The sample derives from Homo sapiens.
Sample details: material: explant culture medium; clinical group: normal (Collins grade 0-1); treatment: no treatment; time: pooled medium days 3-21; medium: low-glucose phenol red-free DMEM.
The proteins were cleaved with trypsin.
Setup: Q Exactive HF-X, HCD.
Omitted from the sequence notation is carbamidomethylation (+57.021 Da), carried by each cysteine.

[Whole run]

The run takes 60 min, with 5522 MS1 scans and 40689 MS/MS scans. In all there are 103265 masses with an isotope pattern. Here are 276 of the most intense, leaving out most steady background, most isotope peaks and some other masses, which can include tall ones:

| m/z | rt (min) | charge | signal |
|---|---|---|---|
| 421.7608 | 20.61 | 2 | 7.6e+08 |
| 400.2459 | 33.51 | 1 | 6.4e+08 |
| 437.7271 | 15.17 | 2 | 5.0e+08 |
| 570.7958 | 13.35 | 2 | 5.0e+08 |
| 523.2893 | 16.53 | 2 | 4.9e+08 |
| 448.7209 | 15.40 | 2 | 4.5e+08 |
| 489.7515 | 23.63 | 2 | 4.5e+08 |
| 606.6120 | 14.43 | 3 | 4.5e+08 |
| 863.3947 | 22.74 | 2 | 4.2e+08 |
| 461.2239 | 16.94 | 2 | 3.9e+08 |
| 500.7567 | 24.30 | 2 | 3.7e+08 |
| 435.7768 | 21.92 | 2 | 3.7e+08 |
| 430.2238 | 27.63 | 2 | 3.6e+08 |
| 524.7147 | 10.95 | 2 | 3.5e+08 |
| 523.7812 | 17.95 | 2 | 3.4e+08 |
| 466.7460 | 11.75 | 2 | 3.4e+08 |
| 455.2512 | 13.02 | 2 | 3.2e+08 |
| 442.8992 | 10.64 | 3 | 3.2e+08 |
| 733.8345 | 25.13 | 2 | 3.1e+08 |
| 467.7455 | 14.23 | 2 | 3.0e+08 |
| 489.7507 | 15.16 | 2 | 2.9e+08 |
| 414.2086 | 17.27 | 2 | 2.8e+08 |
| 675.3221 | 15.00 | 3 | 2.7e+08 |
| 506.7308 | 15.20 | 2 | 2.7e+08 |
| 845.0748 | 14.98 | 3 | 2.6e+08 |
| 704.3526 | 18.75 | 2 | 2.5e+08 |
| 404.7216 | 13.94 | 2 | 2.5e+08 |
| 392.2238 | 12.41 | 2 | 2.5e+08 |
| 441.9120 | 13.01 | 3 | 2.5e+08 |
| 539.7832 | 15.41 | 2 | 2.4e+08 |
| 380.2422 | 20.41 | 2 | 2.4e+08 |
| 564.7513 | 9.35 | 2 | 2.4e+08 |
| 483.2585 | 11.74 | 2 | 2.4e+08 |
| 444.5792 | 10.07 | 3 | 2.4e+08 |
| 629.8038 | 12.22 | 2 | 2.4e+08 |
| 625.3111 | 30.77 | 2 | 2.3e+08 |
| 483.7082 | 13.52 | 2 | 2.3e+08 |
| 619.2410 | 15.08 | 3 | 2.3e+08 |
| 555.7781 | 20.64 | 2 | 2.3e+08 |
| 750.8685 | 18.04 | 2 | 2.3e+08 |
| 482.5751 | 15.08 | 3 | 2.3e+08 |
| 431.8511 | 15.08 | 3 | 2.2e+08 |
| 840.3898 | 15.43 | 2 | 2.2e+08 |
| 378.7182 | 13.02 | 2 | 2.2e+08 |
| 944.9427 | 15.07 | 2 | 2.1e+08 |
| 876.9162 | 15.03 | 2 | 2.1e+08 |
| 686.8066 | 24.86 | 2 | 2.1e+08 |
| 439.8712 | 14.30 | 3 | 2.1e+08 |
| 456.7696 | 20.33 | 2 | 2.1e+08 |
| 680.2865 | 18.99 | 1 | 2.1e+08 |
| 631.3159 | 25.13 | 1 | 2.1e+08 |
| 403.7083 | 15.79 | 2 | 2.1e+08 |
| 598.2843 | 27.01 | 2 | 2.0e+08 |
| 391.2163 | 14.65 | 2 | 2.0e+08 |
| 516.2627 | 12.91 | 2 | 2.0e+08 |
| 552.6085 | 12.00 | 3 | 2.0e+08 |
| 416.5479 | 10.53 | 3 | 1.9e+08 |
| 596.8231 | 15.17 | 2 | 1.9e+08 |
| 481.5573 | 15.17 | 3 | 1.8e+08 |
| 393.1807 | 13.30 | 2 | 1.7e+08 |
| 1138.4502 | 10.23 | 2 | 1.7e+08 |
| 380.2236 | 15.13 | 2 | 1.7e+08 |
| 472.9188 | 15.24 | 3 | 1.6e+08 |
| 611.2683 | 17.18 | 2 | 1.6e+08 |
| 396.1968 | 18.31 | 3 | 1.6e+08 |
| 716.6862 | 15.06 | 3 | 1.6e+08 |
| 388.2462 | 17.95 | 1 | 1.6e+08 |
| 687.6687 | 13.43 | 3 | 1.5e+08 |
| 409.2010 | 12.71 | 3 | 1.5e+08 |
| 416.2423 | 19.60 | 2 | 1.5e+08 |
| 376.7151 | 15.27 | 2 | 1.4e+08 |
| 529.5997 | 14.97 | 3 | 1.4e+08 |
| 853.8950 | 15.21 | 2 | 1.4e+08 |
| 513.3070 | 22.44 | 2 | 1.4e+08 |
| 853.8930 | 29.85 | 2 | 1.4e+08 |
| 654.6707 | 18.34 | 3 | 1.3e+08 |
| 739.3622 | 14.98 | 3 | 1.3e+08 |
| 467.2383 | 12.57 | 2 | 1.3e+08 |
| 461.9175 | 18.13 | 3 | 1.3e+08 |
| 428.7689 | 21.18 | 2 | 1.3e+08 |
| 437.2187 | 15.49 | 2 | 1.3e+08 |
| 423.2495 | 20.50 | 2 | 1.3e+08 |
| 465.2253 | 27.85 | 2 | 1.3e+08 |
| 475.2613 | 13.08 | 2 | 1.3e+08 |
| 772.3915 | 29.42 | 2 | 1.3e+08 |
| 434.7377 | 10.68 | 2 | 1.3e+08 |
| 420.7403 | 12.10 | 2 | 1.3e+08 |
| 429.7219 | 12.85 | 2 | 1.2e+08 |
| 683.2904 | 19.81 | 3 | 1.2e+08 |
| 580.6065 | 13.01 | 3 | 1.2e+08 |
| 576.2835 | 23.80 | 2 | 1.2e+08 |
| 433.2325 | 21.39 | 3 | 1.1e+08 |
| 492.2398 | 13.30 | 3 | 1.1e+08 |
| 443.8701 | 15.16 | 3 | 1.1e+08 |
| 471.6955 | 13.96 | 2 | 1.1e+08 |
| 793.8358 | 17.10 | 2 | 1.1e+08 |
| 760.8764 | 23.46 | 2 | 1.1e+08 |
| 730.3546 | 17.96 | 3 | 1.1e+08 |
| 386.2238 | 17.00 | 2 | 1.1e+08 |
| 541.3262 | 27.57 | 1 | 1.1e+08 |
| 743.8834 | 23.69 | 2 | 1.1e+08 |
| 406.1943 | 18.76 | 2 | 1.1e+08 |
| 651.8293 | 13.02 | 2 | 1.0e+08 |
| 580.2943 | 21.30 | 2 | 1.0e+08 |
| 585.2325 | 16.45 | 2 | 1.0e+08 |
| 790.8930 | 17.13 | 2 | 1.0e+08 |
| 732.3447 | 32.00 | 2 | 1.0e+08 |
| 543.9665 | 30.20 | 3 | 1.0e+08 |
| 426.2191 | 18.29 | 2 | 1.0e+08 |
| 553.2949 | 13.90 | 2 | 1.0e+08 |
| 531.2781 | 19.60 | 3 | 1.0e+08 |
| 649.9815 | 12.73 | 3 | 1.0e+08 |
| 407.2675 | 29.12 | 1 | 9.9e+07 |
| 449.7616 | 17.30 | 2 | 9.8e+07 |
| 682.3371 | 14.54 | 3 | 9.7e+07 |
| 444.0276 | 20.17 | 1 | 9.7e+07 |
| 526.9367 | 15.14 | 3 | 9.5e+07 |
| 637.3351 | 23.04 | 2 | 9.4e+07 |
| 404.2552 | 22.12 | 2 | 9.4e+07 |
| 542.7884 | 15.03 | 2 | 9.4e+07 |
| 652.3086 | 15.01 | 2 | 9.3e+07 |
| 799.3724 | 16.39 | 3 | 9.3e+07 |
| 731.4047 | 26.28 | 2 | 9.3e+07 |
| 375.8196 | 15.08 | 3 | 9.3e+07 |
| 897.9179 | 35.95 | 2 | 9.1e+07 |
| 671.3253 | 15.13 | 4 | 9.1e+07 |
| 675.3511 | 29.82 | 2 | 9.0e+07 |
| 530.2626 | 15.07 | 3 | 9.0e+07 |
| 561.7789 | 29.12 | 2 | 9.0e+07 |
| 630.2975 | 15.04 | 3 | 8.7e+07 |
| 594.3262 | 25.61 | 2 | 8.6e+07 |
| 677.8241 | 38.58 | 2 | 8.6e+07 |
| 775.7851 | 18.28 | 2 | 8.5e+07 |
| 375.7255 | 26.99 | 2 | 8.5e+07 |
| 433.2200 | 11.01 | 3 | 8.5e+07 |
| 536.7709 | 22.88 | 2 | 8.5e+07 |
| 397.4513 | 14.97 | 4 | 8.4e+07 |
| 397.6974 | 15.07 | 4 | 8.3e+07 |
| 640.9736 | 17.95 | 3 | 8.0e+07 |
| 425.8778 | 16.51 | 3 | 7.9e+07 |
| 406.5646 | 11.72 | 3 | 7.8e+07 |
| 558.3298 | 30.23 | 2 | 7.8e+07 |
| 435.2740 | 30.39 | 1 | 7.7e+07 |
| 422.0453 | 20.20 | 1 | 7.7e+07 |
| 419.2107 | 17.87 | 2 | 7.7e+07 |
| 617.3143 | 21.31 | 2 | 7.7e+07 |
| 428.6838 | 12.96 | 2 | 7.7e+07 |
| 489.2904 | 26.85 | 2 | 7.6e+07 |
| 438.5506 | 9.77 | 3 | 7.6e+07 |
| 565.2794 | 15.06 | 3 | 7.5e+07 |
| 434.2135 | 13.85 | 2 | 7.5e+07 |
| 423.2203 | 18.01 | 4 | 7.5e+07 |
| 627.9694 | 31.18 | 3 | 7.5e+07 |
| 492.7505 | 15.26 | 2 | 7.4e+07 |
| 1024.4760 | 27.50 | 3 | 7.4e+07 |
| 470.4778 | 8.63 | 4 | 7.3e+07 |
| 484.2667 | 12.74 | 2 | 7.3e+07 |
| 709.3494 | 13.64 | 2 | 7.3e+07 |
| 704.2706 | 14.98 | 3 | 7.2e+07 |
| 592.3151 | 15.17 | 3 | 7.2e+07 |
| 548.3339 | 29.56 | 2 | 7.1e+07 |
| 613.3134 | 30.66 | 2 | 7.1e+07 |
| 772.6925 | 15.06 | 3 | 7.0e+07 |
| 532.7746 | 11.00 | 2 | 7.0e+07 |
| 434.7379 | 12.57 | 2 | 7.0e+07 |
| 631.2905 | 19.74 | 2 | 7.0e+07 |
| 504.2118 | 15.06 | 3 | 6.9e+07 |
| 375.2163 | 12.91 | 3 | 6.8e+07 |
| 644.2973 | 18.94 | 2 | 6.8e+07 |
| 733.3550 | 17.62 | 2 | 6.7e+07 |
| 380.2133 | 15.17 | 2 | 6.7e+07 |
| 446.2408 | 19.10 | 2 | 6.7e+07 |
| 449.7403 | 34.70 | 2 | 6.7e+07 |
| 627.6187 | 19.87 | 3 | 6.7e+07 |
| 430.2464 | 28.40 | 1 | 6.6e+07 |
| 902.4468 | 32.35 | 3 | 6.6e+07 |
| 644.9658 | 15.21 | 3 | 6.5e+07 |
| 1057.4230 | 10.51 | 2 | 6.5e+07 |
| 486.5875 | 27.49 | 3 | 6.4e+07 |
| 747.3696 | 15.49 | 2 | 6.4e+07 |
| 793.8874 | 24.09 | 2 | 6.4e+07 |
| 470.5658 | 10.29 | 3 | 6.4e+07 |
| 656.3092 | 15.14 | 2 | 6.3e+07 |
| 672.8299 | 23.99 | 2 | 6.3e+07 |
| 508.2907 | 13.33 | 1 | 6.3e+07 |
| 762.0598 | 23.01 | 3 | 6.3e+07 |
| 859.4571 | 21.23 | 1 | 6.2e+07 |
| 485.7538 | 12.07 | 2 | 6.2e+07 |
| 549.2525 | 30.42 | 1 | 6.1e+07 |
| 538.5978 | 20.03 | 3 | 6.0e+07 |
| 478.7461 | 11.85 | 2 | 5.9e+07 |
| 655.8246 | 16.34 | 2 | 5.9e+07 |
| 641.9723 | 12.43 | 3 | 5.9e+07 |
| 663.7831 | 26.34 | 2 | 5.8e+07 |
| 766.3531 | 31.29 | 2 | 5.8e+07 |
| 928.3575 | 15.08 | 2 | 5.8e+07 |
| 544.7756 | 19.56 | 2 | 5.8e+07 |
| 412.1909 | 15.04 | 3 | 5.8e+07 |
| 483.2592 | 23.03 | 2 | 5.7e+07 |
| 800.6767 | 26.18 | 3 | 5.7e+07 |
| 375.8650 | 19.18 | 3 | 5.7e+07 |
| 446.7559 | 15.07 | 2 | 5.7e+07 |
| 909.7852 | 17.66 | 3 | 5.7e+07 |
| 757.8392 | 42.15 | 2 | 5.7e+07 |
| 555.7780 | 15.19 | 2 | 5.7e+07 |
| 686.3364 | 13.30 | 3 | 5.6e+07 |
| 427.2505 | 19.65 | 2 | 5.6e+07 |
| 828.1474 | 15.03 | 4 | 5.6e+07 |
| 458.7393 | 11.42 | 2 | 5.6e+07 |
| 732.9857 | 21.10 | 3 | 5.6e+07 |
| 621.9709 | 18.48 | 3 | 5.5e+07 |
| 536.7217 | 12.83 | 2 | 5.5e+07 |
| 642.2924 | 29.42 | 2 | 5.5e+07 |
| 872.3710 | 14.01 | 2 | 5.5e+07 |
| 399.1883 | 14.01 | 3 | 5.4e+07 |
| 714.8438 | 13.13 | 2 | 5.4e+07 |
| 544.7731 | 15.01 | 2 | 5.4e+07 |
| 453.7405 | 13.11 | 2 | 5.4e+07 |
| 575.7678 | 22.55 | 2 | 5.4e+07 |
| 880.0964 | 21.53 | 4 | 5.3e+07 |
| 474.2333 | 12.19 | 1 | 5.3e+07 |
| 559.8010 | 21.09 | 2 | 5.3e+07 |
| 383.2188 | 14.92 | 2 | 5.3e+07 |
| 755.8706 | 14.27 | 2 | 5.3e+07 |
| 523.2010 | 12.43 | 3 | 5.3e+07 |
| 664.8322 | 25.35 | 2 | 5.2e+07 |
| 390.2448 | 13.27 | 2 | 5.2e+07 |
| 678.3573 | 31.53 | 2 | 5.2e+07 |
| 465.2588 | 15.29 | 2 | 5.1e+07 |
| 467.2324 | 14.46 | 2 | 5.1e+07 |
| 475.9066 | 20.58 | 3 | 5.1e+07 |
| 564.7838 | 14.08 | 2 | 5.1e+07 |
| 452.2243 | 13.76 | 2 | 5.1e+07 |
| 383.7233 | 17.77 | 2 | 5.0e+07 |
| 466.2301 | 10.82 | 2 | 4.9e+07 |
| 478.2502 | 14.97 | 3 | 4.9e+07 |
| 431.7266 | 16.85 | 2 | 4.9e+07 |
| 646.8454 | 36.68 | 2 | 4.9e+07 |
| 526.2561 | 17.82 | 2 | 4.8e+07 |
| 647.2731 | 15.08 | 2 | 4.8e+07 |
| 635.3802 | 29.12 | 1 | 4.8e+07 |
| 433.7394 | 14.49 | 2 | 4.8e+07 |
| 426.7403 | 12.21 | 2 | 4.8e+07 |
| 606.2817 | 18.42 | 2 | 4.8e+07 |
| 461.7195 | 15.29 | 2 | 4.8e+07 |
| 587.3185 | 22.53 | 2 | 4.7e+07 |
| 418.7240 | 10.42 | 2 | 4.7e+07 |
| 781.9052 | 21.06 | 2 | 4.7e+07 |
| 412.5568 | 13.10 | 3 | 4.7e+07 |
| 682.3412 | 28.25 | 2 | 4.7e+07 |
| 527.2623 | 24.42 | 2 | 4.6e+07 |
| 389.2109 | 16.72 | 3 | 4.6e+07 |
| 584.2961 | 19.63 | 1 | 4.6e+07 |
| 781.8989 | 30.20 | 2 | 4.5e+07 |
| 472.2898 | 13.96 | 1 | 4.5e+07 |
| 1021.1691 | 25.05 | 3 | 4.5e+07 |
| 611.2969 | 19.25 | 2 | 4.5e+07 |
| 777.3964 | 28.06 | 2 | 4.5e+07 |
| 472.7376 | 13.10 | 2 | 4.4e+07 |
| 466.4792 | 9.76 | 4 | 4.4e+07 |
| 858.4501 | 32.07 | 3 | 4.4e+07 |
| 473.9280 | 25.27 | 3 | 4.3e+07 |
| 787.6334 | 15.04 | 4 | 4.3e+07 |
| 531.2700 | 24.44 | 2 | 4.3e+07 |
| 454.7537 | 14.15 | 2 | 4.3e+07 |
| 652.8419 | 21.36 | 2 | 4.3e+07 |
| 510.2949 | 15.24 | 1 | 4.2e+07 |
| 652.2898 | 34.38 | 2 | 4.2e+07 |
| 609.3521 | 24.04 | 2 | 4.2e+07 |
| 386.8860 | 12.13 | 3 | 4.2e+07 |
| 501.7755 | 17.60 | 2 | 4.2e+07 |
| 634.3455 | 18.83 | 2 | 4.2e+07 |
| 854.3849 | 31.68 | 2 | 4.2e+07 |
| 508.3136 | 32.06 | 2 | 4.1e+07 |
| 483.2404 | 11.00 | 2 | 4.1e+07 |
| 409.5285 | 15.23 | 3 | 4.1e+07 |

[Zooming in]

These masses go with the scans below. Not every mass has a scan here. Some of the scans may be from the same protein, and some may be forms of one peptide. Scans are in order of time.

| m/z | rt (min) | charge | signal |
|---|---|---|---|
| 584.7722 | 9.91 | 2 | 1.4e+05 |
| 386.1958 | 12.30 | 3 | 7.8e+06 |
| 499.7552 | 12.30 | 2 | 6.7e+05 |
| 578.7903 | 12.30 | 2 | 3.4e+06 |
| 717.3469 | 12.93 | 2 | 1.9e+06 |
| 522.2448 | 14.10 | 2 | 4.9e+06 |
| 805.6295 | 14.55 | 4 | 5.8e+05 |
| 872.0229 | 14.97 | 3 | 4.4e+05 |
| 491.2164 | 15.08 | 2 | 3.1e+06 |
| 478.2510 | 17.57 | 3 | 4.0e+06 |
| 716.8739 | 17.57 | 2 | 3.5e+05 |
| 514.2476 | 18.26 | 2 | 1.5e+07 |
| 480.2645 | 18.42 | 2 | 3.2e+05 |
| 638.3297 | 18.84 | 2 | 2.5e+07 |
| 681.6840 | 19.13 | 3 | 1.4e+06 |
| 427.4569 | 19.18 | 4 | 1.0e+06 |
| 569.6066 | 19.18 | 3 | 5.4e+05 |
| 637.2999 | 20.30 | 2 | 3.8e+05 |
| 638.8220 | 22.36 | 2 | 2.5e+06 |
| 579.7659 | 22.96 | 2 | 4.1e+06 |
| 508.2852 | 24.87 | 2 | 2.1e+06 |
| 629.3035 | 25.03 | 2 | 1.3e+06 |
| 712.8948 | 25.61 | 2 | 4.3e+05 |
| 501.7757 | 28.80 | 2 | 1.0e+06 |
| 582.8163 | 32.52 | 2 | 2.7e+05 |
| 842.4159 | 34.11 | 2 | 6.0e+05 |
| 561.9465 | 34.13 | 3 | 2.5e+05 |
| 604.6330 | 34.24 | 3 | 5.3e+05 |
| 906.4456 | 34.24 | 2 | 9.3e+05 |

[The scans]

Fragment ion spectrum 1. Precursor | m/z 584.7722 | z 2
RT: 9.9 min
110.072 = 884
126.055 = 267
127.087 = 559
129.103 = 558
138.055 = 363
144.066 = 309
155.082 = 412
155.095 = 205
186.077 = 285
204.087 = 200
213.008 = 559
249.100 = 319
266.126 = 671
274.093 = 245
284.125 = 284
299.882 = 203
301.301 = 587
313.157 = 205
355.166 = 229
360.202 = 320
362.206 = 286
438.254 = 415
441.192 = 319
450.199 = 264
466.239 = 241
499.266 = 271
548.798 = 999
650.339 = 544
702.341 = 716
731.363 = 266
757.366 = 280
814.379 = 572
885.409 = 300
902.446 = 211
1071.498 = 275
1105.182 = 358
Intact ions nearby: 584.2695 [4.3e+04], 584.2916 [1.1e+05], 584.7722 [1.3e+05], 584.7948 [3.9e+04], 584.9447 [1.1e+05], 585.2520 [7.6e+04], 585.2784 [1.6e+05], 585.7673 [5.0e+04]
Peptide candidates:
- PGEAGPQGDQGR, 99%
Fragment annotation:
- y3+ +QGR, 360.202
- y7+, 757.366
- y8+ +G, 814.379
- y9+ +A, 885.409
- y11+ +GE, 1071.498
- b2+ +PG, 155.082
- b3+ +E, 284.125
- b4+ +A, 355.166
- a2+, 127.087

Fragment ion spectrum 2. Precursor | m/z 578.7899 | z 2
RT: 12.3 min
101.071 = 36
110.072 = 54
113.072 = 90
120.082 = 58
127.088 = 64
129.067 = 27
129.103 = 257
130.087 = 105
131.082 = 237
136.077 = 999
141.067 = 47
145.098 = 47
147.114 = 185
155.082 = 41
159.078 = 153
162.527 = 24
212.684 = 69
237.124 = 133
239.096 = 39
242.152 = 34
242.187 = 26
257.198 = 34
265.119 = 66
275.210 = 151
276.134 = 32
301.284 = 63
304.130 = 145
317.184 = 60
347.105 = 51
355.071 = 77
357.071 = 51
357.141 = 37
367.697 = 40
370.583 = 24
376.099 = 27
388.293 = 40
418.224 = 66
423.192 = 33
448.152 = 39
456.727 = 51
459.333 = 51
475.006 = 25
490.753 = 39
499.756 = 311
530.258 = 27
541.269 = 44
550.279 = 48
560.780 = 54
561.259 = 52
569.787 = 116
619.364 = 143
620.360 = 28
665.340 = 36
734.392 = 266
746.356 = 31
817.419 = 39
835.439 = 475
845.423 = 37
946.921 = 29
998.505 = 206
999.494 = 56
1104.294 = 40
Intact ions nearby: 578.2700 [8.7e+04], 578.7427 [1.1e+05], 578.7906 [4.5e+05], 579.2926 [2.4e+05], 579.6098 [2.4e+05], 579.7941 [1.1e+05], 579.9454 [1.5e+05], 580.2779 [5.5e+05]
Peptide candidates:
- GTYTDCAIKK, 99%
Fragment annotation:
- y1+ +K, 147.114
- y2+ +K, 275.210
- y3+ +I, 388.293
- y4+ +A, 459.333
- y5+ +C, 619.364
- y6+ +D, 734.392
- y6++, 367.697
- y7+ +T, 835.439
- y7++, 418.224
- y8+ +Y, 998.505
- y8++, 499.756
- y9++ +T, 550.279
- b2+ +GT, 159.078
- b4+ +YT, 423.192
- y1-H2O+, 129.103
- y1-NH3+, 130.087
- y2-H2O+, 257.198
- y8-H2O++, 490.753
- b2-H2O+, 141.067
- b3-H2O+, 304.130
- a2+, 131.082
- prec-H2O++, 569.787
- internal TY-CO, 237.124
- internal IK, 242.187
- internal TY, 265.119
- internal DCA, 347.105
- internal TDCA, 448.152
- imm Y, 136.077

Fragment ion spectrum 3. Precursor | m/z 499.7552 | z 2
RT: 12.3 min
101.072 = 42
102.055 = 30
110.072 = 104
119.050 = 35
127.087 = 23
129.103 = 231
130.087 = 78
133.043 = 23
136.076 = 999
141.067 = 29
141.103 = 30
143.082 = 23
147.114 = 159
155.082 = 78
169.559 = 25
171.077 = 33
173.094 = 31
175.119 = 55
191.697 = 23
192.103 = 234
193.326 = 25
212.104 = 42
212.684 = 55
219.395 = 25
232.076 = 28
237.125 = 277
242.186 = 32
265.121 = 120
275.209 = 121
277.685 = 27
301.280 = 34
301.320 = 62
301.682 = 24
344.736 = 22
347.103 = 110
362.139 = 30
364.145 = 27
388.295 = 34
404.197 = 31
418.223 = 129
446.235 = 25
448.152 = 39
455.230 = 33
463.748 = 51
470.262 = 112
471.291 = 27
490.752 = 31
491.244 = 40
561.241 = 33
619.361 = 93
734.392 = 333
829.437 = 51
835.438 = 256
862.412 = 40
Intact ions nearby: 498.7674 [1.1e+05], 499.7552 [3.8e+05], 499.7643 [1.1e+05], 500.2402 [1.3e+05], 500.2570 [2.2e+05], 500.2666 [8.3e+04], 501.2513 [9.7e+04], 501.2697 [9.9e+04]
Against scan 2, the neutral mass is about 158.07 Da lighter. The two peak together, so the shorter may have broken off the longer in the ion source. Recurring here: scan 2's y1+, y2+, y3+, y5+, y6+, y7+ and y7++. Moved by the same mass: that scan's b4+ to 265.121 (b2+ here).
Peptide candidates:
- YTDCAIKK, 99%
Fragment annotation:
- y1+ +K, 147.114
- y2+ +K, 275.209
- y3+ +I, 388.295
- y5+ +CA, 619.361
- y6+ +D, 734.392
- y7+ +T, 835.438
- y7++, 418.223
- b2+ +YT, 265.121
- y1-H2O+, 129.103
- y1-NH3+, 130.087
- b3-H2O+, 362.139
- a2+, 237.125
- prec-H2O++, 490.752
- prec-NH3++, 491.244
- internal CA, 232.076
- internal IK, 242.186
- internal DCA, 347.103
- internal TDCA, 448.152
- imm C(cam), 133.043
- imm Y, 136.076

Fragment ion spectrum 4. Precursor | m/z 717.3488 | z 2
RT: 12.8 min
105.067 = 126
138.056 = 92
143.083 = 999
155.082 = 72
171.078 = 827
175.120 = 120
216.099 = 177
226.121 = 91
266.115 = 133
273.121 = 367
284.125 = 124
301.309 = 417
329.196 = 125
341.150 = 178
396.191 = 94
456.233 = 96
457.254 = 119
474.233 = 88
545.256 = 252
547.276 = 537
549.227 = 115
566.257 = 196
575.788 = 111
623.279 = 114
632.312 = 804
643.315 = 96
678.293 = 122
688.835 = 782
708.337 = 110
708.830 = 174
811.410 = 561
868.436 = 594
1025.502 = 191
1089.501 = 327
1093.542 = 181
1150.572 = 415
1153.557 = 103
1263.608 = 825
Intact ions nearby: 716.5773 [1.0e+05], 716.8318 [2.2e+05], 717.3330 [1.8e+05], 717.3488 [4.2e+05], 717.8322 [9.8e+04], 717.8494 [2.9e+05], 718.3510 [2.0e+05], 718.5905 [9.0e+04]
Peptide candidates:
- GP(+15.99)P(+15.99)GPQGPAGEQGPR, 90%
Fragment annotation:
- y1+ +R, 175.120
- y3+ +GP, 329.196
- y4+ +Q, 457.254
- y6+ +GE, 643.315
- y8+ +PA, 811.410
- y9+ +G, 868.436
- y11+ +PQ, 1093.542
- y11++, 547.276
- y12+ +G, 1150.572
- y12++, 575.788
- y13+ +P(+15.99), 1263.608
- y13++, 632.312
- y14++ +P(+15.99), 688.835
- b2+ +GP(+15.99), 171.078
- b3+ +P(+15.99), 284.125
- b4+ +G, 341.150
- b6+ +PQ, 566.257
- b7+ +G, 623.279
- b3-H2O+, 266.115
- b6-NH3+, 549.227
- a2+, 143.083
- prec-H2O++, 708.337
- prec-NH3++, 708.830
- internal GP, 155.082
- internal PQ, 226.121
- internal P(+15.99)GPQ, 396.191

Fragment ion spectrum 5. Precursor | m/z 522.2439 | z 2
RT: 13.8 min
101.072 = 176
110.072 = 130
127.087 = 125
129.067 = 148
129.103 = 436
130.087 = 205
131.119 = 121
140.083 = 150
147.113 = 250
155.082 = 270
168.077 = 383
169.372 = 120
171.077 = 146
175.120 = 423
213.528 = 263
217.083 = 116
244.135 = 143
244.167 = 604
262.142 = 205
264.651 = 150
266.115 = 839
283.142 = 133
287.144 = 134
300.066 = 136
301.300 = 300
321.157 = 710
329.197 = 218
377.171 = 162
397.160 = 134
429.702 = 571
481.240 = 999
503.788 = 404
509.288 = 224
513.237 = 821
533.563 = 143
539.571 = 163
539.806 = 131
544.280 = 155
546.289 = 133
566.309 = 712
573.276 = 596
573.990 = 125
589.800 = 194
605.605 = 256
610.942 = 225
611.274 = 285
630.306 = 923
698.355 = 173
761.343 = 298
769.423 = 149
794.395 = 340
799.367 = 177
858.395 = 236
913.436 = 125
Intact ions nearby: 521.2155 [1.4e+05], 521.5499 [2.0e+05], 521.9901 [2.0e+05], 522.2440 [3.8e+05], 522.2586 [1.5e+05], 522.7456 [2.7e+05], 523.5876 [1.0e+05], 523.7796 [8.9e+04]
Peptide candidates:
- QGPMGPM(+15.99)GPR, 65%
- QGPMGP(+15.99)MGPR, 30%
The doubt is over which residue is modified.
Fragment annotation for the leading candidate:
- y1+ +R, 175.120
- y3+ +GP, 329.197
- y5+ +PM(+15.99), 573.276
- y5++, 287.144
- y6+ +G, 630.306
- y7+ +M, 761.343
- y8+ +P, 858.395
- y8++, 429.702
- b3+ +QGP, 283.142
- y6-CH4SO+, 566.309
- y8-CH4SO+, 794.395
- b2-H2O+, 168.077
- b3-NH3+, 266.115
- b4-NH3+, 397.160
- a1+, 101.072
- prec-H2O++, 513.237

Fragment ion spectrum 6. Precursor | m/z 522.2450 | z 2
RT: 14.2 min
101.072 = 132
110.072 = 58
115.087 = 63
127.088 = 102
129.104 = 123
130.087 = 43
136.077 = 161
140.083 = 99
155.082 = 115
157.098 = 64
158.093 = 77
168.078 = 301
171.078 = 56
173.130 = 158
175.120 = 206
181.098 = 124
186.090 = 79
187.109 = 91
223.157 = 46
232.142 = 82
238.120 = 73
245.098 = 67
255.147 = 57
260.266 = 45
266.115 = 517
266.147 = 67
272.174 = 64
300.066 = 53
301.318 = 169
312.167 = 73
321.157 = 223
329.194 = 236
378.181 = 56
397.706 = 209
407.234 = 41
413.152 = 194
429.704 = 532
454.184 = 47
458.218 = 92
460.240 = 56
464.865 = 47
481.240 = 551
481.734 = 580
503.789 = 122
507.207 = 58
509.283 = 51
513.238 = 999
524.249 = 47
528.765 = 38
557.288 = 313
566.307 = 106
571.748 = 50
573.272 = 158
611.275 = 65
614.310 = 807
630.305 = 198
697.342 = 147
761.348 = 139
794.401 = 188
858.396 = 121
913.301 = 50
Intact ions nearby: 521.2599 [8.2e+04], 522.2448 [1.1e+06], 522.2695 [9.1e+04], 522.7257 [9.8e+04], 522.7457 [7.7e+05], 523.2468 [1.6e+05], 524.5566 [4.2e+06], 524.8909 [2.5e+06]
Peptide candidates:
- QGPM(+15.99)GPMGPR, 99%
Fragment annotation:
- y1+ +R, 175.120
- y2+ +P, 272.174
- y3+ +G, 329.194
- y4+ +M, 460.240
- y5+ +P, 557.288
- y6+ +G, 614.310
- y7+ +M(+15.99), 761.348
- y8+ +P, 858.396
- y8++, 429.704
- y9++ +G, 458.218
- b2+ +QG, 186.090
- y3-NH3+, 312.167
- y8-CH4SO+, 794.401
- y8-CH4SO++, 397.706
- b2-H2O+, 168.078
- b3-NH3+, 266.115
- b4-NH3+, 413.152
- a1+, 101.072
- a2+, 158.093
- a3+, 255.147
- prec-H2O++, 513.238
- internal GP-CO, 127.088
- internal GP, 155.082
- internal PM(+15.99), 245.098

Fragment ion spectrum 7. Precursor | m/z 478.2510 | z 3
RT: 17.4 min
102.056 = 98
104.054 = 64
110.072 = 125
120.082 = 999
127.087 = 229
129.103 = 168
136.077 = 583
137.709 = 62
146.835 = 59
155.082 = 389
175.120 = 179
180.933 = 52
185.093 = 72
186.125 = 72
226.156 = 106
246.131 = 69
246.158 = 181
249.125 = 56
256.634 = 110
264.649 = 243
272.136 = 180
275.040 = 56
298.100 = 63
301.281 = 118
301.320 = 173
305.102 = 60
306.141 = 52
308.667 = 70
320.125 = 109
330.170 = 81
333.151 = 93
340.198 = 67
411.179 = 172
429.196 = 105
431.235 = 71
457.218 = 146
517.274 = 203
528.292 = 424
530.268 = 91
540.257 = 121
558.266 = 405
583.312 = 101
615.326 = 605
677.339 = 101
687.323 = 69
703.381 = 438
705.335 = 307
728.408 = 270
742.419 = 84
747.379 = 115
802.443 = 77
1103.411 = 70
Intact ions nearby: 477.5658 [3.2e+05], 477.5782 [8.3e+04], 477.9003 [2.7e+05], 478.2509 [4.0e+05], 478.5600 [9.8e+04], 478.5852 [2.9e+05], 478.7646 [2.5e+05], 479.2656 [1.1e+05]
Peptide candidates:
- RN(+0.98)ANTFISPQQR, 90%
- RNAN(+0.98)TFISPQQR, 10%
The doubt is over which residue is modified.
Fragment annotation for the leading candidate:
- y1+ +R, 175.120
- y3+ +QQ, 431.235
- y4+ +P, 528.292
- y4++, 264.649
- y5+ +S, 615.326
- y6+ +I, 728.408
- b2+ +RN(+0.98), 272.136
- b4+ +AN, 457.218
- b5+ +T, 558.266
- b6+ +F, 705.335
- b5-H2O+, 540.257
- b6-H2O+, 687.323
- a5+, 530.268
- a6+, 677.339
- internal SP, 185.093
- internal TF, 249.125
- imm F, 120.082

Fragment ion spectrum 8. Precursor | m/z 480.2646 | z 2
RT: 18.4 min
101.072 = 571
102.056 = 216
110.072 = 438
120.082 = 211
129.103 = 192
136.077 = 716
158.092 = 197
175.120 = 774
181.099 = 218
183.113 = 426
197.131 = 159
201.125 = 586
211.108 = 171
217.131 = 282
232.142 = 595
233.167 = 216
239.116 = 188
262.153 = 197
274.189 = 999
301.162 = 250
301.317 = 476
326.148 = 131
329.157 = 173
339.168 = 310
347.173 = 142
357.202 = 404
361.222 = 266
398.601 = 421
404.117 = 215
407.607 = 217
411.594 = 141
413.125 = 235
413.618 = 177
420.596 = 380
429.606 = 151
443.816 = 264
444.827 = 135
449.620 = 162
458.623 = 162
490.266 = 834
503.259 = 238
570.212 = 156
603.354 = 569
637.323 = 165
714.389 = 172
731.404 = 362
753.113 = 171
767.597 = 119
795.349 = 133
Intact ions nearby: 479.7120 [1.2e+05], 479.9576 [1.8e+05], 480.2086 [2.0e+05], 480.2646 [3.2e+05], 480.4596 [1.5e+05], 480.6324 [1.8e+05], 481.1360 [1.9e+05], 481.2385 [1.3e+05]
Peptide candidates:
- EVQIEVSR, 99%
Fragment annotation:
- y1+ +R, 175.120
- y2+ +S, 262.153
- y3+ +V, 361.222
- y4+ +E, 490.266
- y5+ +I, 603.354
- y6+ +Q, 731.404
- y1-NH3+, 158.092
- y6-NH3+, 714.389
- y6-H2O++, 357.202
- b2-H2O+, 211.108
- b3-H2O+, 339.168
- a1+, 102.056
- a2+, 201.125
- imm Q, 101.072

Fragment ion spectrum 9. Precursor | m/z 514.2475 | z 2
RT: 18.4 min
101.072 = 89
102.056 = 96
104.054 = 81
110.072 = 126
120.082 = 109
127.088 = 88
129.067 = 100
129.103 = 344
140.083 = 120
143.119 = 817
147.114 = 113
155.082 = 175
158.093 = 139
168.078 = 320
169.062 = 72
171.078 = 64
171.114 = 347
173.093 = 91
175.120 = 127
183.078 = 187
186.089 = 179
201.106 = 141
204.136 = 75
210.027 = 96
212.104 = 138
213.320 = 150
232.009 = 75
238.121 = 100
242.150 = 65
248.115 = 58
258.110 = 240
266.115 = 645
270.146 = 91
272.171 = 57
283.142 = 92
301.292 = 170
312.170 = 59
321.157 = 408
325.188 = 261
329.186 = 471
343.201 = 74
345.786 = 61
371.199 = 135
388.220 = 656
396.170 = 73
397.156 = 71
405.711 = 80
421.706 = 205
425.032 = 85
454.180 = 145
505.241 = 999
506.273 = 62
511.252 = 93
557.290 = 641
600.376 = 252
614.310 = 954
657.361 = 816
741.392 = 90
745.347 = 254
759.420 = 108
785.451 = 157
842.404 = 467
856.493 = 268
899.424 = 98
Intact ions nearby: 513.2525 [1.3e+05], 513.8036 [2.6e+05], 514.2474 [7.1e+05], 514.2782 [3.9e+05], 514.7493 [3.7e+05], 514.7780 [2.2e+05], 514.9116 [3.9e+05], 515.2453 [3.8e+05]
Compared with scan 6, the neutral mass is about 16.00 Da lighter. Shared peaks include that scan's b2+, y1+, y2+, y5+ and y6+. Moved by the same mass, divided by the ion's charge: that scan's y7+ to 745.347, y8+ to 842.404, y8++ to 421.706.
Peptide candidates:
- QGPMGPMGPR, 99%
Fragment annotation:
- y1+ +R, 175.120
- y2+ +P, 272.171
- y5+ +PMG, 557.290
- y6+ +G, 614.310
- y7+ +M, 745.347
- y8+ +P, 842.404
- y8++, 421.706
- y9+ +G, 899.424
- b2+ +QG, 186.089
- b3+ +P, 283.142
- y3-NH3+, 312.170
- b2-H2O+, 168.078
- b2-NH3+, 169.062
- b3-NH3+, 266.115
- b4-H2O+, 396.170
- b4-NH3+, 397.156
- b5-NH3+, 454.180
- a1+, 101.072
- a2+, 158.093
- prec-H2O++, 505.241
- internal GP-CO, 127.088
- internal GP, 155.082
- imm M, 104.054

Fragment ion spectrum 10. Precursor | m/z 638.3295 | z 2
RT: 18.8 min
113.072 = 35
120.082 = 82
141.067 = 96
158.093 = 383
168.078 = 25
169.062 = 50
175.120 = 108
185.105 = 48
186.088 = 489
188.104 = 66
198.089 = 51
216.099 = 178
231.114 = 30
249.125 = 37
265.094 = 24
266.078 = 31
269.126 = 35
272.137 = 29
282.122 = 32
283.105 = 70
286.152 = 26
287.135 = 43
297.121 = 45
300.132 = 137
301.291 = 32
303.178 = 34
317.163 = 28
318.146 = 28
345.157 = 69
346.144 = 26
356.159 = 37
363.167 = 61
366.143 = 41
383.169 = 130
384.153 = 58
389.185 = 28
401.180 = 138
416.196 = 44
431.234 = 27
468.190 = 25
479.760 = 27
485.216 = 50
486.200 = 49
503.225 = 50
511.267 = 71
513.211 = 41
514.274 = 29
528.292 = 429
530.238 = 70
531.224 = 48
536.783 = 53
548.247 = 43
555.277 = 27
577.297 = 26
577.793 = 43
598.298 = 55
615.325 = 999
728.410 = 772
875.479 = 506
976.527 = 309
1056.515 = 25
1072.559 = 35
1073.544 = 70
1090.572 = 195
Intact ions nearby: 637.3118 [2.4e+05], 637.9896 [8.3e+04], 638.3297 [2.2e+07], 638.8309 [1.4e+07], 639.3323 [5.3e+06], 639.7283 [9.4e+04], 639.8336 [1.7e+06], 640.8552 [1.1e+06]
Compared with scan 7, the neutral mass is about 157.09 Da lighter. Recurring here: scan 7's y1+, y3+, y4+, y5+ and y6+. Moved by the same mass: that scan's b4+ to 300.132 (b3+ here), b5+ to 401.180 (b4+ here), b6+ to 548.247 (b5+ here).
Peptide candidates:
- NANTFISPQQR, 99%
Fragment annotation:
- y1+ +R, 175.120
- y2+ +Q, 303.178
- y3+ +Q, 431.234
- y4+ +P, 528.292
- y5+ +S, 615.325
- y6+ +I, 728.410
- y7+ +F, 875.479
- y8+ +T, 976.527
- y9+ +N, 1090.572
- b2+ +NA, 186.088
- b3+ +N, 300.132
- b4+ +T, 401.180
- b5+ +F, 548.247
- y2-NH3+, 286.152
- y4-NH3+, 511.267
- y5-NH3+, 598.298
- y8-H2O++, 479.760
- y9-H2O+, 1072.559
- y9-NH3+, 1073.544
- y9-H2O++, 536.783
- b2-H2O+, 168.078
- b2-NH3+, 169.062
- b3-H2O+, 282.122
- b3-NH3+, 283.105
- b4-H2O+, 383.169
- b4-NH3+, 384.153
- b5-H2O+, 530.238
- b5-NH3+, 531.224
- a2+, 158.093
- a3+, 272.137
- internal NT-CO, 188.104
- internal NT-H2O, 198.089
- internal NT, 216.099
- internal TF-H2O, 231.114
- internal TF, 249.125
- internal ANT-H2O, 269.126
- internal ANT, 287.135
- internal NTF-H2O, 345.157
- internal NTF, 363.167
- imm F, 120.082

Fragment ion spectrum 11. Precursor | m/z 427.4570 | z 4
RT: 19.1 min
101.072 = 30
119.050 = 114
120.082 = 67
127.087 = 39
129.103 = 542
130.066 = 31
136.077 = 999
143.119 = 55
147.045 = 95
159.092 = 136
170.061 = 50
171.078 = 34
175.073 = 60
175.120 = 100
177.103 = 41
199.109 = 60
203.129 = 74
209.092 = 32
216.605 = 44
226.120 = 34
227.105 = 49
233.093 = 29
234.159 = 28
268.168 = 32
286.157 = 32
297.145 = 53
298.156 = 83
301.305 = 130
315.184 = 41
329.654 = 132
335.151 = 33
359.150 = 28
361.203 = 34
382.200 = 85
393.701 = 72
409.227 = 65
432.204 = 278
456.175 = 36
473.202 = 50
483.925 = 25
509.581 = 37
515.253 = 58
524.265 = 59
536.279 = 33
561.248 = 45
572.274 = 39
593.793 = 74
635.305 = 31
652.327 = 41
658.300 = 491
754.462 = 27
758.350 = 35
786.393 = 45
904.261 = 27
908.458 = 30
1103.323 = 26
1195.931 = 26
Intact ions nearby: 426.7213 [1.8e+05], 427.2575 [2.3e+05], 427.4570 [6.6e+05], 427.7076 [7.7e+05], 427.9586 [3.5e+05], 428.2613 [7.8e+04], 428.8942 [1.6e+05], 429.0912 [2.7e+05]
Peptide candidates:
- YNDKDVWKPEPCR, 99%
Fragment annotation:
- y1+ +R, 175.120
- y2+ +C, 335.151
- y3+ +P, 432.204
- y3++, 216.605
- y4+ +E, 561.248
- y5+ +P, 658.300
- y5++, 329.654
- y6+ +K, 786.393
- y6++, 393.701
- y8++ +VW, 536.279
- y9++ +D, 593.793
- y12+++ +NDK, 515.253
- internal PE-CO, 199.109
- internal PE-H2O, 209.092
- internal PE, 227.105
- internal VW, 286.157
- internal WK, 315.184
- internal NDKD, 473.202
- imm Y, 136.077
- imm W, 159.092

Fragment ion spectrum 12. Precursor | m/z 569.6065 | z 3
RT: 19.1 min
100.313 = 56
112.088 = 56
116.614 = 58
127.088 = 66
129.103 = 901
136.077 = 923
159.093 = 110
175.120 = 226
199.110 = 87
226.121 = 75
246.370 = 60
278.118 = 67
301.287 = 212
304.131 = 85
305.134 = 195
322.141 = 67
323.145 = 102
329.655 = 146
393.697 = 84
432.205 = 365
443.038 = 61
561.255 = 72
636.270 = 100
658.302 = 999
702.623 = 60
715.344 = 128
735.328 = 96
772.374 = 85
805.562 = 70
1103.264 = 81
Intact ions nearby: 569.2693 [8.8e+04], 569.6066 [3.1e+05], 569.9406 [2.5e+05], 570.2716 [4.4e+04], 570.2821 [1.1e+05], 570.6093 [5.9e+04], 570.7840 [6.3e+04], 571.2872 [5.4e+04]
The same neutral mass as scan 11, at another charge and at about the same time. Recurring here: scan 11's y1+, y3+, y4+, y5+, y5++ and y6++.
Peptide candidates:
- YNDKDVWKPEPCR, 99%
Fragment annotation:
- y1+ +R, 175.120
- y3+ +PC, 432.205
- y4+ +E, 561.255
- y5+ +P, 658.302
- y5++, 329.655
- y6++ +K, 393.697
- y11++, 715.344
- y12++ +N, 772.374
- b2+ +YN, 278.118
- b5+ +DKD, 636.270
- b6+ +V, 735.328
- imm R-NH3, 112.088
- imm Y, 136.077
- imm W, 159.093

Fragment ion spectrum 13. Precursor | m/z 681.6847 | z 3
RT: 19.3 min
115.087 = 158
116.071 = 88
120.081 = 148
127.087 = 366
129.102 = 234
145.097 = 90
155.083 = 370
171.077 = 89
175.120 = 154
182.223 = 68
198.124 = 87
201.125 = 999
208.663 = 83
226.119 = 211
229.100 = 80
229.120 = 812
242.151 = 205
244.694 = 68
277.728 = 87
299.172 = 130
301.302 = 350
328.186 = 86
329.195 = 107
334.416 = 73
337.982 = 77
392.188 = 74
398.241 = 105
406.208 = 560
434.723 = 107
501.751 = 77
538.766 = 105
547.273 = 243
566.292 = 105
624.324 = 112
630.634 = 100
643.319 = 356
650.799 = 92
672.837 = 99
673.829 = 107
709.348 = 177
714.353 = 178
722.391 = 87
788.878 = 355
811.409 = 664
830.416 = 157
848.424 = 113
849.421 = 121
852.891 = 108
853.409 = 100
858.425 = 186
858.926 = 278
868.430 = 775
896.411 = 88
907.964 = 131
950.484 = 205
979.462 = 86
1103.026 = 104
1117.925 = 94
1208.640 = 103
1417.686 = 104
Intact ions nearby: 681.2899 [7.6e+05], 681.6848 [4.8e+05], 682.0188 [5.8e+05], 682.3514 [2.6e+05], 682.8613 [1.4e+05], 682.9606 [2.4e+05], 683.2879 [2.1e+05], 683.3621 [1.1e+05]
Against scan 4, the neutral mass is about 609.35 Da heavier. Recurring here: that scan's y1+, y3+, y6+, y8+, y9+ and y11++.
Peptide candidates:
- DIVGP(+15.99)KGPP(+15.99)GPQGPAGEQGPR, 60%
- DIVGP(+15.99)KGP(+15.99)PGPQGPAGEQGPR, 5%
- DIVGPKGP(+15.99)P(+15.99)GPQGPAGEQGPR, 5%
The doubt is over which residue is modified.
Fragment annotation for the leading candidate:
- y1+ +R, 175.120
- y3+ +GP, 329.195
- y6+ +GEQ, 643.319
- y7+ +A, 714.353
- y8+ +P, 811.409
- y8++, 406.208
- y9+ +G, 868.430
- y9++, 434.723
- y11++ +PQ, 547.273
- y15+, 1417.686
- y15++, 709.348
- y18++ +GP(+15.99)K, 858.425
- y19++ +V, 907.964
- b2+ +DI, 229.120
- b3+ +V, 328.186
- y10-NH3+, 979.462
- y11-NH3++, 538.766
- b18-NH3++, 849.421
- a2+, 201.125
- internal GP-CO, 127.087
- internal GP, 155.083
- internal GP(+15.99), 171.077
- internal PQ-CO, 198.124
- internal PQ, 226.119
- internal P(+15.99)K, 242.151
- internal GP(+15.99)K, 299.172
- internal VGP(+15.99)K, 398.241
- internal P(+15.99)KGPP(+15.99)G, 566.292
- y18++ isotope, 858.926

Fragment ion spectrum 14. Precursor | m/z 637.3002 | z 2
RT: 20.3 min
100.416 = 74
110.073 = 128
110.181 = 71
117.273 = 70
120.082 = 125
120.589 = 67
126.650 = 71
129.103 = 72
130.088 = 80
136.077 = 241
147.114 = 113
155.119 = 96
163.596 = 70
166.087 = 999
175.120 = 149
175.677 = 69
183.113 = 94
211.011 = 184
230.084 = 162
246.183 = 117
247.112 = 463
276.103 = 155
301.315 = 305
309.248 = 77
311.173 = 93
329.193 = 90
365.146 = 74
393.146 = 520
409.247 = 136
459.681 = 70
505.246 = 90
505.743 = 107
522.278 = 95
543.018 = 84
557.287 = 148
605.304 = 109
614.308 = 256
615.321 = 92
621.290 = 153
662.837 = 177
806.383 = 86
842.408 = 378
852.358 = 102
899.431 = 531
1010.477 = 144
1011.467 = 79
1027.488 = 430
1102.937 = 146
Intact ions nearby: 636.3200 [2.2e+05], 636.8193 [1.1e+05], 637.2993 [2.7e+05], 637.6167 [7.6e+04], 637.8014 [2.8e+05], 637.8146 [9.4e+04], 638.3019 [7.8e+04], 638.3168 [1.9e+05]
Relative to scan 6, this peptide measures about 230.11 Da heavier. Recurring here: that scan's y1+, y3+, y5+ and y6+.
Peptide candidates:
- VM(+15.99)QGPMGPMGPR, 99%
Fragment annotation:
- y1+ +R, 175.120
- y3+ +GP, 329.193
- y5+ +PM, 557.287
- y6+ +G, 614.308
- y8+ +PM, 842.408
- y9+ +G, 899.431
- y10+ +Q, 1027.488
- b2+ +VM(+15.99), 247.112
- b2-CH4SO+, 183.113
- b3-CH4SO+, 311.173

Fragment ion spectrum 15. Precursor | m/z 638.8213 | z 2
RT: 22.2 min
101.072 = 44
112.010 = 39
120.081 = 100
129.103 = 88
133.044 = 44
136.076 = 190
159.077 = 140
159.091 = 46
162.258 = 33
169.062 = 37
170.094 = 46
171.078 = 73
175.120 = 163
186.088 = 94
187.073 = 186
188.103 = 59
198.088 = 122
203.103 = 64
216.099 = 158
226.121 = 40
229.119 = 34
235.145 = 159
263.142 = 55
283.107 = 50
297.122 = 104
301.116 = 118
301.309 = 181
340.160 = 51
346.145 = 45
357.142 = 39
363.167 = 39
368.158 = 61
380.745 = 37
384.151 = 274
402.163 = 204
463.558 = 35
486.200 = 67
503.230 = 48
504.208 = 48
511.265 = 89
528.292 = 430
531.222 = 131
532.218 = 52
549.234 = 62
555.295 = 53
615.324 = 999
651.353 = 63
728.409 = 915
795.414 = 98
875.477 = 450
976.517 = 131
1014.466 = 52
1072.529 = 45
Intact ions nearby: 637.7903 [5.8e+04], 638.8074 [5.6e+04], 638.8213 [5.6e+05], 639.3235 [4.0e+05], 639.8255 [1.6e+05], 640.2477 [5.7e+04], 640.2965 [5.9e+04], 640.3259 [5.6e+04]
Compared with scan 10, this peptide measures about 0.98 Da heavier. The peaks in common include that scan's y1+, y4+, y5+, y6+, y7+ and y8+. Moved by the same mass: scan 10's b2+ to 187.073, b3+ to 301.116, b4+ to 402.163, b5+ to 549.234.
Peptide candidates:
- N(+0.98)ANTFISPQQR, 95%
Fragment annotation:
- y1+ +R, 175.120
- y4+ +PQQ, 528.292
- y5+ +S, 615.324
- y6+ +I, 728.409
- y7+ +F, 875.477
- y8+ +T, 976.517
- b2+ +N(+0.98)A, 187.073
- b3+ +N, 301.116
- b4+ +T, 402.163
- b5+ +F, 549.234
- y4-NH3+, 511.265
- b2-H2O+, 169.062
- b3-H2O+, 283.107
- b4-H2O+, 384.151
- b5-H2O+, 531.222
- a2+, 159.077
- internal AN, 186.088
- internal NT-CO, 188.103
- internal NT-H2O, 198.088
- internal NT, 216.099
- internal PQ, 226.121
- internal NTF, 363.167
- imm Q, 101.072
- imm F, 120.081

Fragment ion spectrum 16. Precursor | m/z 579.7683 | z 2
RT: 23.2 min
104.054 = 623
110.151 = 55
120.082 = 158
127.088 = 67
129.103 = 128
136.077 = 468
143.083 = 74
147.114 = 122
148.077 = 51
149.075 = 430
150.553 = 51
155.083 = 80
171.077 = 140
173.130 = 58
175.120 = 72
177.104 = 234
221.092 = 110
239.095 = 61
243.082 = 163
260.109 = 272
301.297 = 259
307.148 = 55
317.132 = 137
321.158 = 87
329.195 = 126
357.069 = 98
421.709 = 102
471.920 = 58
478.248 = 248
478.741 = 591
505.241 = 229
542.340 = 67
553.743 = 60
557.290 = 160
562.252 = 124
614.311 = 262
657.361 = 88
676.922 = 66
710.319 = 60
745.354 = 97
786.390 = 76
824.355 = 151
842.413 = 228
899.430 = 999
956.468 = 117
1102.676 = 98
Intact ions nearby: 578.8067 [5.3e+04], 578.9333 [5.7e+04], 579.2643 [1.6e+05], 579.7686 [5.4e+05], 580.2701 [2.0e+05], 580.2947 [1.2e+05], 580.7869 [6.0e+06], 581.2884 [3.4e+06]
Relative to scan 9, the neutral mass is about 131.04 Da heavier. Shared peaks include scan 9's y1+, y5+, y6+, y7+, y8+, y8++ and y9+. Shifted by that mass: that scan's b2+ to 317.132 (b3+ here).
Peptide candidates:
- MQGPMGPMGPR, 99%
Fragment annotation:
- y1+ +R, 175.120
- y3+ +GP, 329.195
- y5+ +PM, 557.290
- y6+ +G, 614.311
- y7+ +M, 745.354
- y8+ +P, 842.413
- y8++, 421.709
- y9+ +G, 899.430
- b2+ +MQ, 260.109
- b3+ +G, 317.132
- b2-NH3+, 243.082
- internal GP-CO, 127.088
- internal GP, 155.083
- imm M, 104.054

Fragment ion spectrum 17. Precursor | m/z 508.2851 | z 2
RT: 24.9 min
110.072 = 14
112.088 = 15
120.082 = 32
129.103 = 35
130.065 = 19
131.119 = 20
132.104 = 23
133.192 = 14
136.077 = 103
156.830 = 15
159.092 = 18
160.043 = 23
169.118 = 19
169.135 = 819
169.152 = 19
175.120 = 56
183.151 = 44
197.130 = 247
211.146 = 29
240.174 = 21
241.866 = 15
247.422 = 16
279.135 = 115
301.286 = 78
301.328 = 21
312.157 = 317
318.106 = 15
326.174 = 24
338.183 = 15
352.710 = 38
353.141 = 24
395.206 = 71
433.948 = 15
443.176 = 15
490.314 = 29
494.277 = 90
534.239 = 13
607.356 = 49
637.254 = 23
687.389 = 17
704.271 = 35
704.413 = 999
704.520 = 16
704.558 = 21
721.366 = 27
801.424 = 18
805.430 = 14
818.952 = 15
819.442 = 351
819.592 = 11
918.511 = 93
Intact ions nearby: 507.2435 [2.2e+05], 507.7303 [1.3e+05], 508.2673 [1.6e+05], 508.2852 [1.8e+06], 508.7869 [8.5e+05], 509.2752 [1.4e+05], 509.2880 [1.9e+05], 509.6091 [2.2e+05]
Peptide candidates:
- PVDPIVGYR, 99%
Fragment annotation:
- y1+ +R, 175.120
- y2+ +Y, 338.183
- y3+ +G, 395.206
- y4+ +V, 494.277
- y5+ +I, 607.356
- y6+ +P, 704.413
- y6++, 352.710
- y7+ +D, 819.442
- y8+ +V, 918.511
- b2+ +PV, 197.130
- b3+ +D, 312.157
- y6-NH3+, 687.389
- y7-H2O+, 801.424
- a2+, 169.135
- internal PI-CO, 183.151
- internal PI, 211.146
- internal DPI, 326.174
- imm R-NH3, 112.088
- imm Y, 136.077

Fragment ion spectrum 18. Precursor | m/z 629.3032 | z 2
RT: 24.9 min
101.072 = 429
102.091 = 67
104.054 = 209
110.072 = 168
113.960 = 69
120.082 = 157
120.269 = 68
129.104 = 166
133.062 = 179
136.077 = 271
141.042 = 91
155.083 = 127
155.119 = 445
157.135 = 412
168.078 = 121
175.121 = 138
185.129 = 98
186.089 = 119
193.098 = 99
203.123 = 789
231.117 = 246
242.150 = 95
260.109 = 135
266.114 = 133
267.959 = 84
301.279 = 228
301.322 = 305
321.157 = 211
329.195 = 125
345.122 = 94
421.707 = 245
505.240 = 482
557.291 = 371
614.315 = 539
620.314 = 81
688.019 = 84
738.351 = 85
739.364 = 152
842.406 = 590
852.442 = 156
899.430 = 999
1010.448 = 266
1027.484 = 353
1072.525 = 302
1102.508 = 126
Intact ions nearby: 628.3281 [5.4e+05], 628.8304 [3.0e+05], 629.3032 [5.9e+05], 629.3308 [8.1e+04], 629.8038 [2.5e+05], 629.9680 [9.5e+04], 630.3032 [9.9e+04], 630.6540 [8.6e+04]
Compared with scan 14, the neutral mass is about 15.99 Da lighter. Shared peaks include that scan's y1+, y3+, y5+, y6+, y8+, y9+ and y10+. Shifted by that mass: scan 14's b2+ to 231.117.
Peptide candidates:
- VMQGPMGPMGPR, 99%
Fragment annotation:
- y1+ +R, 175.121
- y3+ +GP, 329.195
- y5+ +PM, 557.291
- y6+ +G, 614.315
- y8+ +PM, 842.406
- y8++, 421.707
- y9+ +G, 899.430
- y10+ +Q, 1027.484
- b2+ +VM, 231.117
- a2+, 203.123
- internal GP, 155.083
- internal QG, 186.089
- internal MQ, 260.109
- imm Q, 101.072
- imm M, 104.054

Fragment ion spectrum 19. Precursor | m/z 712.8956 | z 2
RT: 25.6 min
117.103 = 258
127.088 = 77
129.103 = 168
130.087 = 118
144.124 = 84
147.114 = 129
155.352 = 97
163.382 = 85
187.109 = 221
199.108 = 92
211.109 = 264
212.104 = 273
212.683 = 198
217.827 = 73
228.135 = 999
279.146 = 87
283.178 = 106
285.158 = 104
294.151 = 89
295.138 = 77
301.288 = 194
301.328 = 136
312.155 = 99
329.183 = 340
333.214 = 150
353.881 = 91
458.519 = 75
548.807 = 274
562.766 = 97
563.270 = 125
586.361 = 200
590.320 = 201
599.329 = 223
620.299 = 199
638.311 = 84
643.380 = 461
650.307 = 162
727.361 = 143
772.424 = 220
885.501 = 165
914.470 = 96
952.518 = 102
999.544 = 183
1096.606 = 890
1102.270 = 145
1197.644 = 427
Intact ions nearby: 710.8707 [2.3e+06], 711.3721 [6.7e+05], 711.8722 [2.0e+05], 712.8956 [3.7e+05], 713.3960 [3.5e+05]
Peptide candidates:
- VQTPNLEGPGVSVK, 99%
Fragment annotation:
- y1+ +K, 147.114
- y3+ +SV, 333.214
- y6+ +PGV, 586.361
- y7+ +G, 643.380
- y8+ +E, 772.424
- y9+ +L, 885.501
- y10+ +N, 999.544
- y11+ +P, 1096.606
- y11++, 548.807
- y12+ +T, 1197.644
- y12++, 599.329
- b2+ +VQ, 228.135
- b3+ +T, 329.183
- y1-H2O+, 129.103
- y1-NH3+, 130.087
- y12-H2O++, 590.320
- b2-NH3+, 211.109
- b3-NH3+, 312.155
- internal VS, 187.109
- internal TP, 199.108
- internal PN, 212.104

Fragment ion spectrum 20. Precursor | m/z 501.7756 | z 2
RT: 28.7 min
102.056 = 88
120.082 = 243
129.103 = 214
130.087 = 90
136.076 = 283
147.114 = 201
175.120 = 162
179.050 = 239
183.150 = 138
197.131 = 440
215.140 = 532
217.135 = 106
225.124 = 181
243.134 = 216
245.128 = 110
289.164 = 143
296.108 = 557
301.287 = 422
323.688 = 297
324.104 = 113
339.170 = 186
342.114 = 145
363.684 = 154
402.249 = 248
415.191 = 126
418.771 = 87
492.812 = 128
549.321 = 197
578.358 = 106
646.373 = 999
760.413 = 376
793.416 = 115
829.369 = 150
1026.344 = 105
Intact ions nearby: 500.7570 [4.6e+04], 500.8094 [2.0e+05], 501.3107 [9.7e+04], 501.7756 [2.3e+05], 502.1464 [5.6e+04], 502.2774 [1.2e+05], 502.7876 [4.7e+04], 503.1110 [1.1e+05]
Peptide candidates:
- ELNPFINR, 99%
Fragment annotation:
- y1+ +R, 175.120
- y2+ +N, 289.164
- y3+ +I, 402.249
- y4+ +F, 549.321
- y5+ +P, 646.373
- y5++, 323.688
- y6+ +N, 760.413
- b2+ +EL, 243.134
- b2-H2O+, 225.124
- b3-H2O+, 339.170
- a1+, 102.056
- a2+, 215.140
- internal PF-CO, 217.135
- internal PF, 245.128
- imm F, 120.082

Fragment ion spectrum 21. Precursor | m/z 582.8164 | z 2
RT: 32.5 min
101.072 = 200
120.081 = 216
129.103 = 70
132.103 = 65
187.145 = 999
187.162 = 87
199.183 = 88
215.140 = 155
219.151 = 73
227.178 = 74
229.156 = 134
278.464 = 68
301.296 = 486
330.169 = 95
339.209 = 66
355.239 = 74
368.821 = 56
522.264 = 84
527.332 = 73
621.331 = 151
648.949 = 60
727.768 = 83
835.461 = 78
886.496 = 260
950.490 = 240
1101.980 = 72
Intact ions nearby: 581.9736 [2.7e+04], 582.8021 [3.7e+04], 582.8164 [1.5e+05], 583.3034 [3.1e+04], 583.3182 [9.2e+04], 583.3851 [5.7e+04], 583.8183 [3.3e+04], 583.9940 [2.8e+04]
Peptide candidates:
- TIDTIVDM(+15.99)IK, 85%
Fragment annotation:
- y4+, 522.264
- y5+ +V, 621.331
- y7+ +TI, 835.461
- y8+ +D, 950.490
- b2+ +TI, 215.140
- b3+ +D, 330.169
- y1-H2O+, 129.103
- y8-CH4SO+, 886.496
- a2+, 187.145

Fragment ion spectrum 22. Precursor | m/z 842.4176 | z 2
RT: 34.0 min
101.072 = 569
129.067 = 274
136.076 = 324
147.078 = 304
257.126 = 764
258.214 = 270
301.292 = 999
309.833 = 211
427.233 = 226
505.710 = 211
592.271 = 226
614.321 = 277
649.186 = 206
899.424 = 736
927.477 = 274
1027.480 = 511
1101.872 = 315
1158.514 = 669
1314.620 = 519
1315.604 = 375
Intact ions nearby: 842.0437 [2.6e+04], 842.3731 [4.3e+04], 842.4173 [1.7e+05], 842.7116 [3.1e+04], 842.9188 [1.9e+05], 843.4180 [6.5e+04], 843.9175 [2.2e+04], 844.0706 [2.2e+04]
Peptide candidates:
- GAQLGVMQGPMGPMGPR, 90%
Fragment annotation:
- y9+, 899.424
- y10+ +Q, 1027.480
- y11+ +M, 1158.514
- y13+ +GV, 1314.620
- b2+ +GA, 129.067
- b3+ +Q, 257.126
- b5+ +LG, 427.233
- a2+, 101.072

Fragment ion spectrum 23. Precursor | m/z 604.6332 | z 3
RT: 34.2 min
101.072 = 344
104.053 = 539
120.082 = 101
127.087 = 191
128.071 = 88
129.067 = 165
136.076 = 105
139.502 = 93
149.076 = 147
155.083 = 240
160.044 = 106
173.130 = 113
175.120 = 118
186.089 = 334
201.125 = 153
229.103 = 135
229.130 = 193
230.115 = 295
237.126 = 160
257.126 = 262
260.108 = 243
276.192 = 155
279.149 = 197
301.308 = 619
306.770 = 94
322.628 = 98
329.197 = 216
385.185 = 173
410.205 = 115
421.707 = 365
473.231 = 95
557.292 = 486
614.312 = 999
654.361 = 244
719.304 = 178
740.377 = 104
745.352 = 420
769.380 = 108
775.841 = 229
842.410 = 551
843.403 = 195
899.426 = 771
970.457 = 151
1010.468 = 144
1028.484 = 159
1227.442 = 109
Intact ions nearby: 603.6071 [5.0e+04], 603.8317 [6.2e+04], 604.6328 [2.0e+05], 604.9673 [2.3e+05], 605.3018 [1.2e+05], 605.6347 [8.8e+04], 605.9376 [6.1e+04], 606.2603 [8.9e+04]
Against scan 22, the neutral mass is about 128.06 Da heavier. The peaks in common include that scan's y9+. Moved by the same mass: that scan's b2+ to 257.126 (b4+ here), b3+ to 385.185 (b5+ here).
Peptide candidates:
- AGGAQLGVMQGPMGPMGPR, 99%
Fragment annotation:
- y1+ +R, 175.120
- y3+ +GP, 329.197
- y5+ +PM, 557.292
- y5++, 279.149
- y6+ +G, 614.312
- y7+ +M, 745.352
- y8+ +P, 842.410
- y8++, 421.707
- y9+ +G, 899.426
- b2+ +AG, 129.067
- b3+ +G, 186.089
- b4+ +A, 257.126
- b5+ +Q, 385.185
- b8+ +LGV, 654.361
- y10-NH3+, 1010.468
- a2+, 101.072
- a4+, 229.130
- internal GP-CO, 127.087
- internal GP, 155.083
- internal PM, 229.103
- internal MQ, 260.108
- imm M, 104.053

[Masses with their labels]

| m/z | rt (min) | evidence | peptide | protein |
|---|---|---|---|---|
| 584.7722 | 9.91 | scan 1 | PGEAGPQGDQGR | COL6A1 |
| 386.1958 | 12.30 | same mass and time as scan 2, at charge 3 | GTYTDCAIKK | COL6A1 |
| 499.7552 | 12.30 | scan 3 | YTDCAIKK | COL6A1 |
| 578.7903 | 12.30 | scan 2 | GTYTDCAIKK | COL6A1 |
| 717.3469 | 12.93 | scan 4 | GP(+15.99)P(+15.99)GPQGPAGEQGPR | COL2A1 |
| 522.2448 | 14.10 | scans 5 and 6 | QGPM(+15.99)GPMGPR | COL2A1 |
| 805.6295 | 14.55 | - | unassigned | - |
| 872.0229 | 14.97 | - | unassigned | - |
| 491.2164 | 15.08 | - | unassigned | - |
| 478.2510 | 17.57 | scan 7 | RN(+0.98)ANTFISPQQR (site uncertain) | MGP |
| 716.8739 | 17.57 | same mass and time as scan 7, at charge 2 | RN(+0.98)ANTFISPQQR (site uncertain) | MGP |
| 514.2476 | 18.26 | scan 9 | QGPMGPMGPR | COL2A1 |
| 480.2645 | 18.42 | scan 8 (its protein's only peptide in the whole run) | EVQIEVSR | UNC5B (rests on one peptide) |
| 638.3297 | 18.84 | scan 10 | NANTFISPQQR | MGP |
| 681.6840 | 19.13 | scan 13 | DIVGP(+15.99)KGPP(+15.99)GPQGPAGEQGPR (uncertain) | COL2A1, if the peptide is right |
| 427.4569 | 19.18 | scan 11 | YNDKDVWKPEPCR | COL2A1 |
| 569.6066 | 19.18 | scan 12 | YNDKDVWKPEPCR | COL2A1 |
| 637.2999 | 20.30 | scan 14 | VM(+15.99)QGPMGPMGPR | COL2A1 |
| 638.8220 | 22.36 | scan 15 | N(+0.98)ANTFISPQQR | MGP |
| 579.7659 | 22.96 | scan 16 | MQGPMGPMGPR | COL2A1 |
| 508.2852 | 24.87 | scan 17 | PVDPIVGYR | COL12A1 |
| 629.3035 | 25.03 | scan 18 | VMQGPMGPMGPR | COL2A1 |
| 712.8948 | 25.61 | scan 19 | VQTPNLEGPGVSVK | COL12A1 |
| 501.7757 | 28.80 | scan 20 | ELNPFINR | MGP |
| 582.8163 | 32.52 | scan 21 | TIDTIVDM(+15.99)IK | COL6A1 |
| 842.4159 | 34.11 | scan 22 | GAQLGVMQGPMGPMGPR | COL2A1 |
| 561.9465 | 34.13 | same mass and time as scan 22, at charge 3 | GAQLGVMQGPMGPMGPR | COL2A1 |
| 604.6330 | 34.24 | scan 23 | AGGAQLGVMQGPMGPMGPR | COL2A1 |
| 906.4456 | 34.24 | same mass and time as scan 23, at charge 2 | AGGAQLGVMQGPMGPMGPR | COL2A1 |

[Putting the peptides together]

- Scans 1, 2, 3 and 21: 4 peptides of Collagen alpha-1(VI) chain (COL6A1, P12109). These scans cover residues 126-135, 231-240 and 445-456 of its 1028 residues.
- Scans 4, 5, 6, 9, 11, 12, 14, 16, 18, 22 and 23: 7 peptides of Collagen alpha-1(II) chain (COL2A1, P02458). These scans cover residues 41-53, 120-134 and 191-209 of its 1487 residues. Scan 13 may belong here too.
- Scans 7, 10, 15 and 20: 3 peptides of Matrix Gla protein (MGP, P08493). These scans cover residues 30-49 of its 103 residues.
- Scans 17 and 19: 2 peptides of Collagen alpha-1(XII) chain (COL12A1, Q99715). These scans cover residues 48-56 and 2274-2287 of its 3063 residues.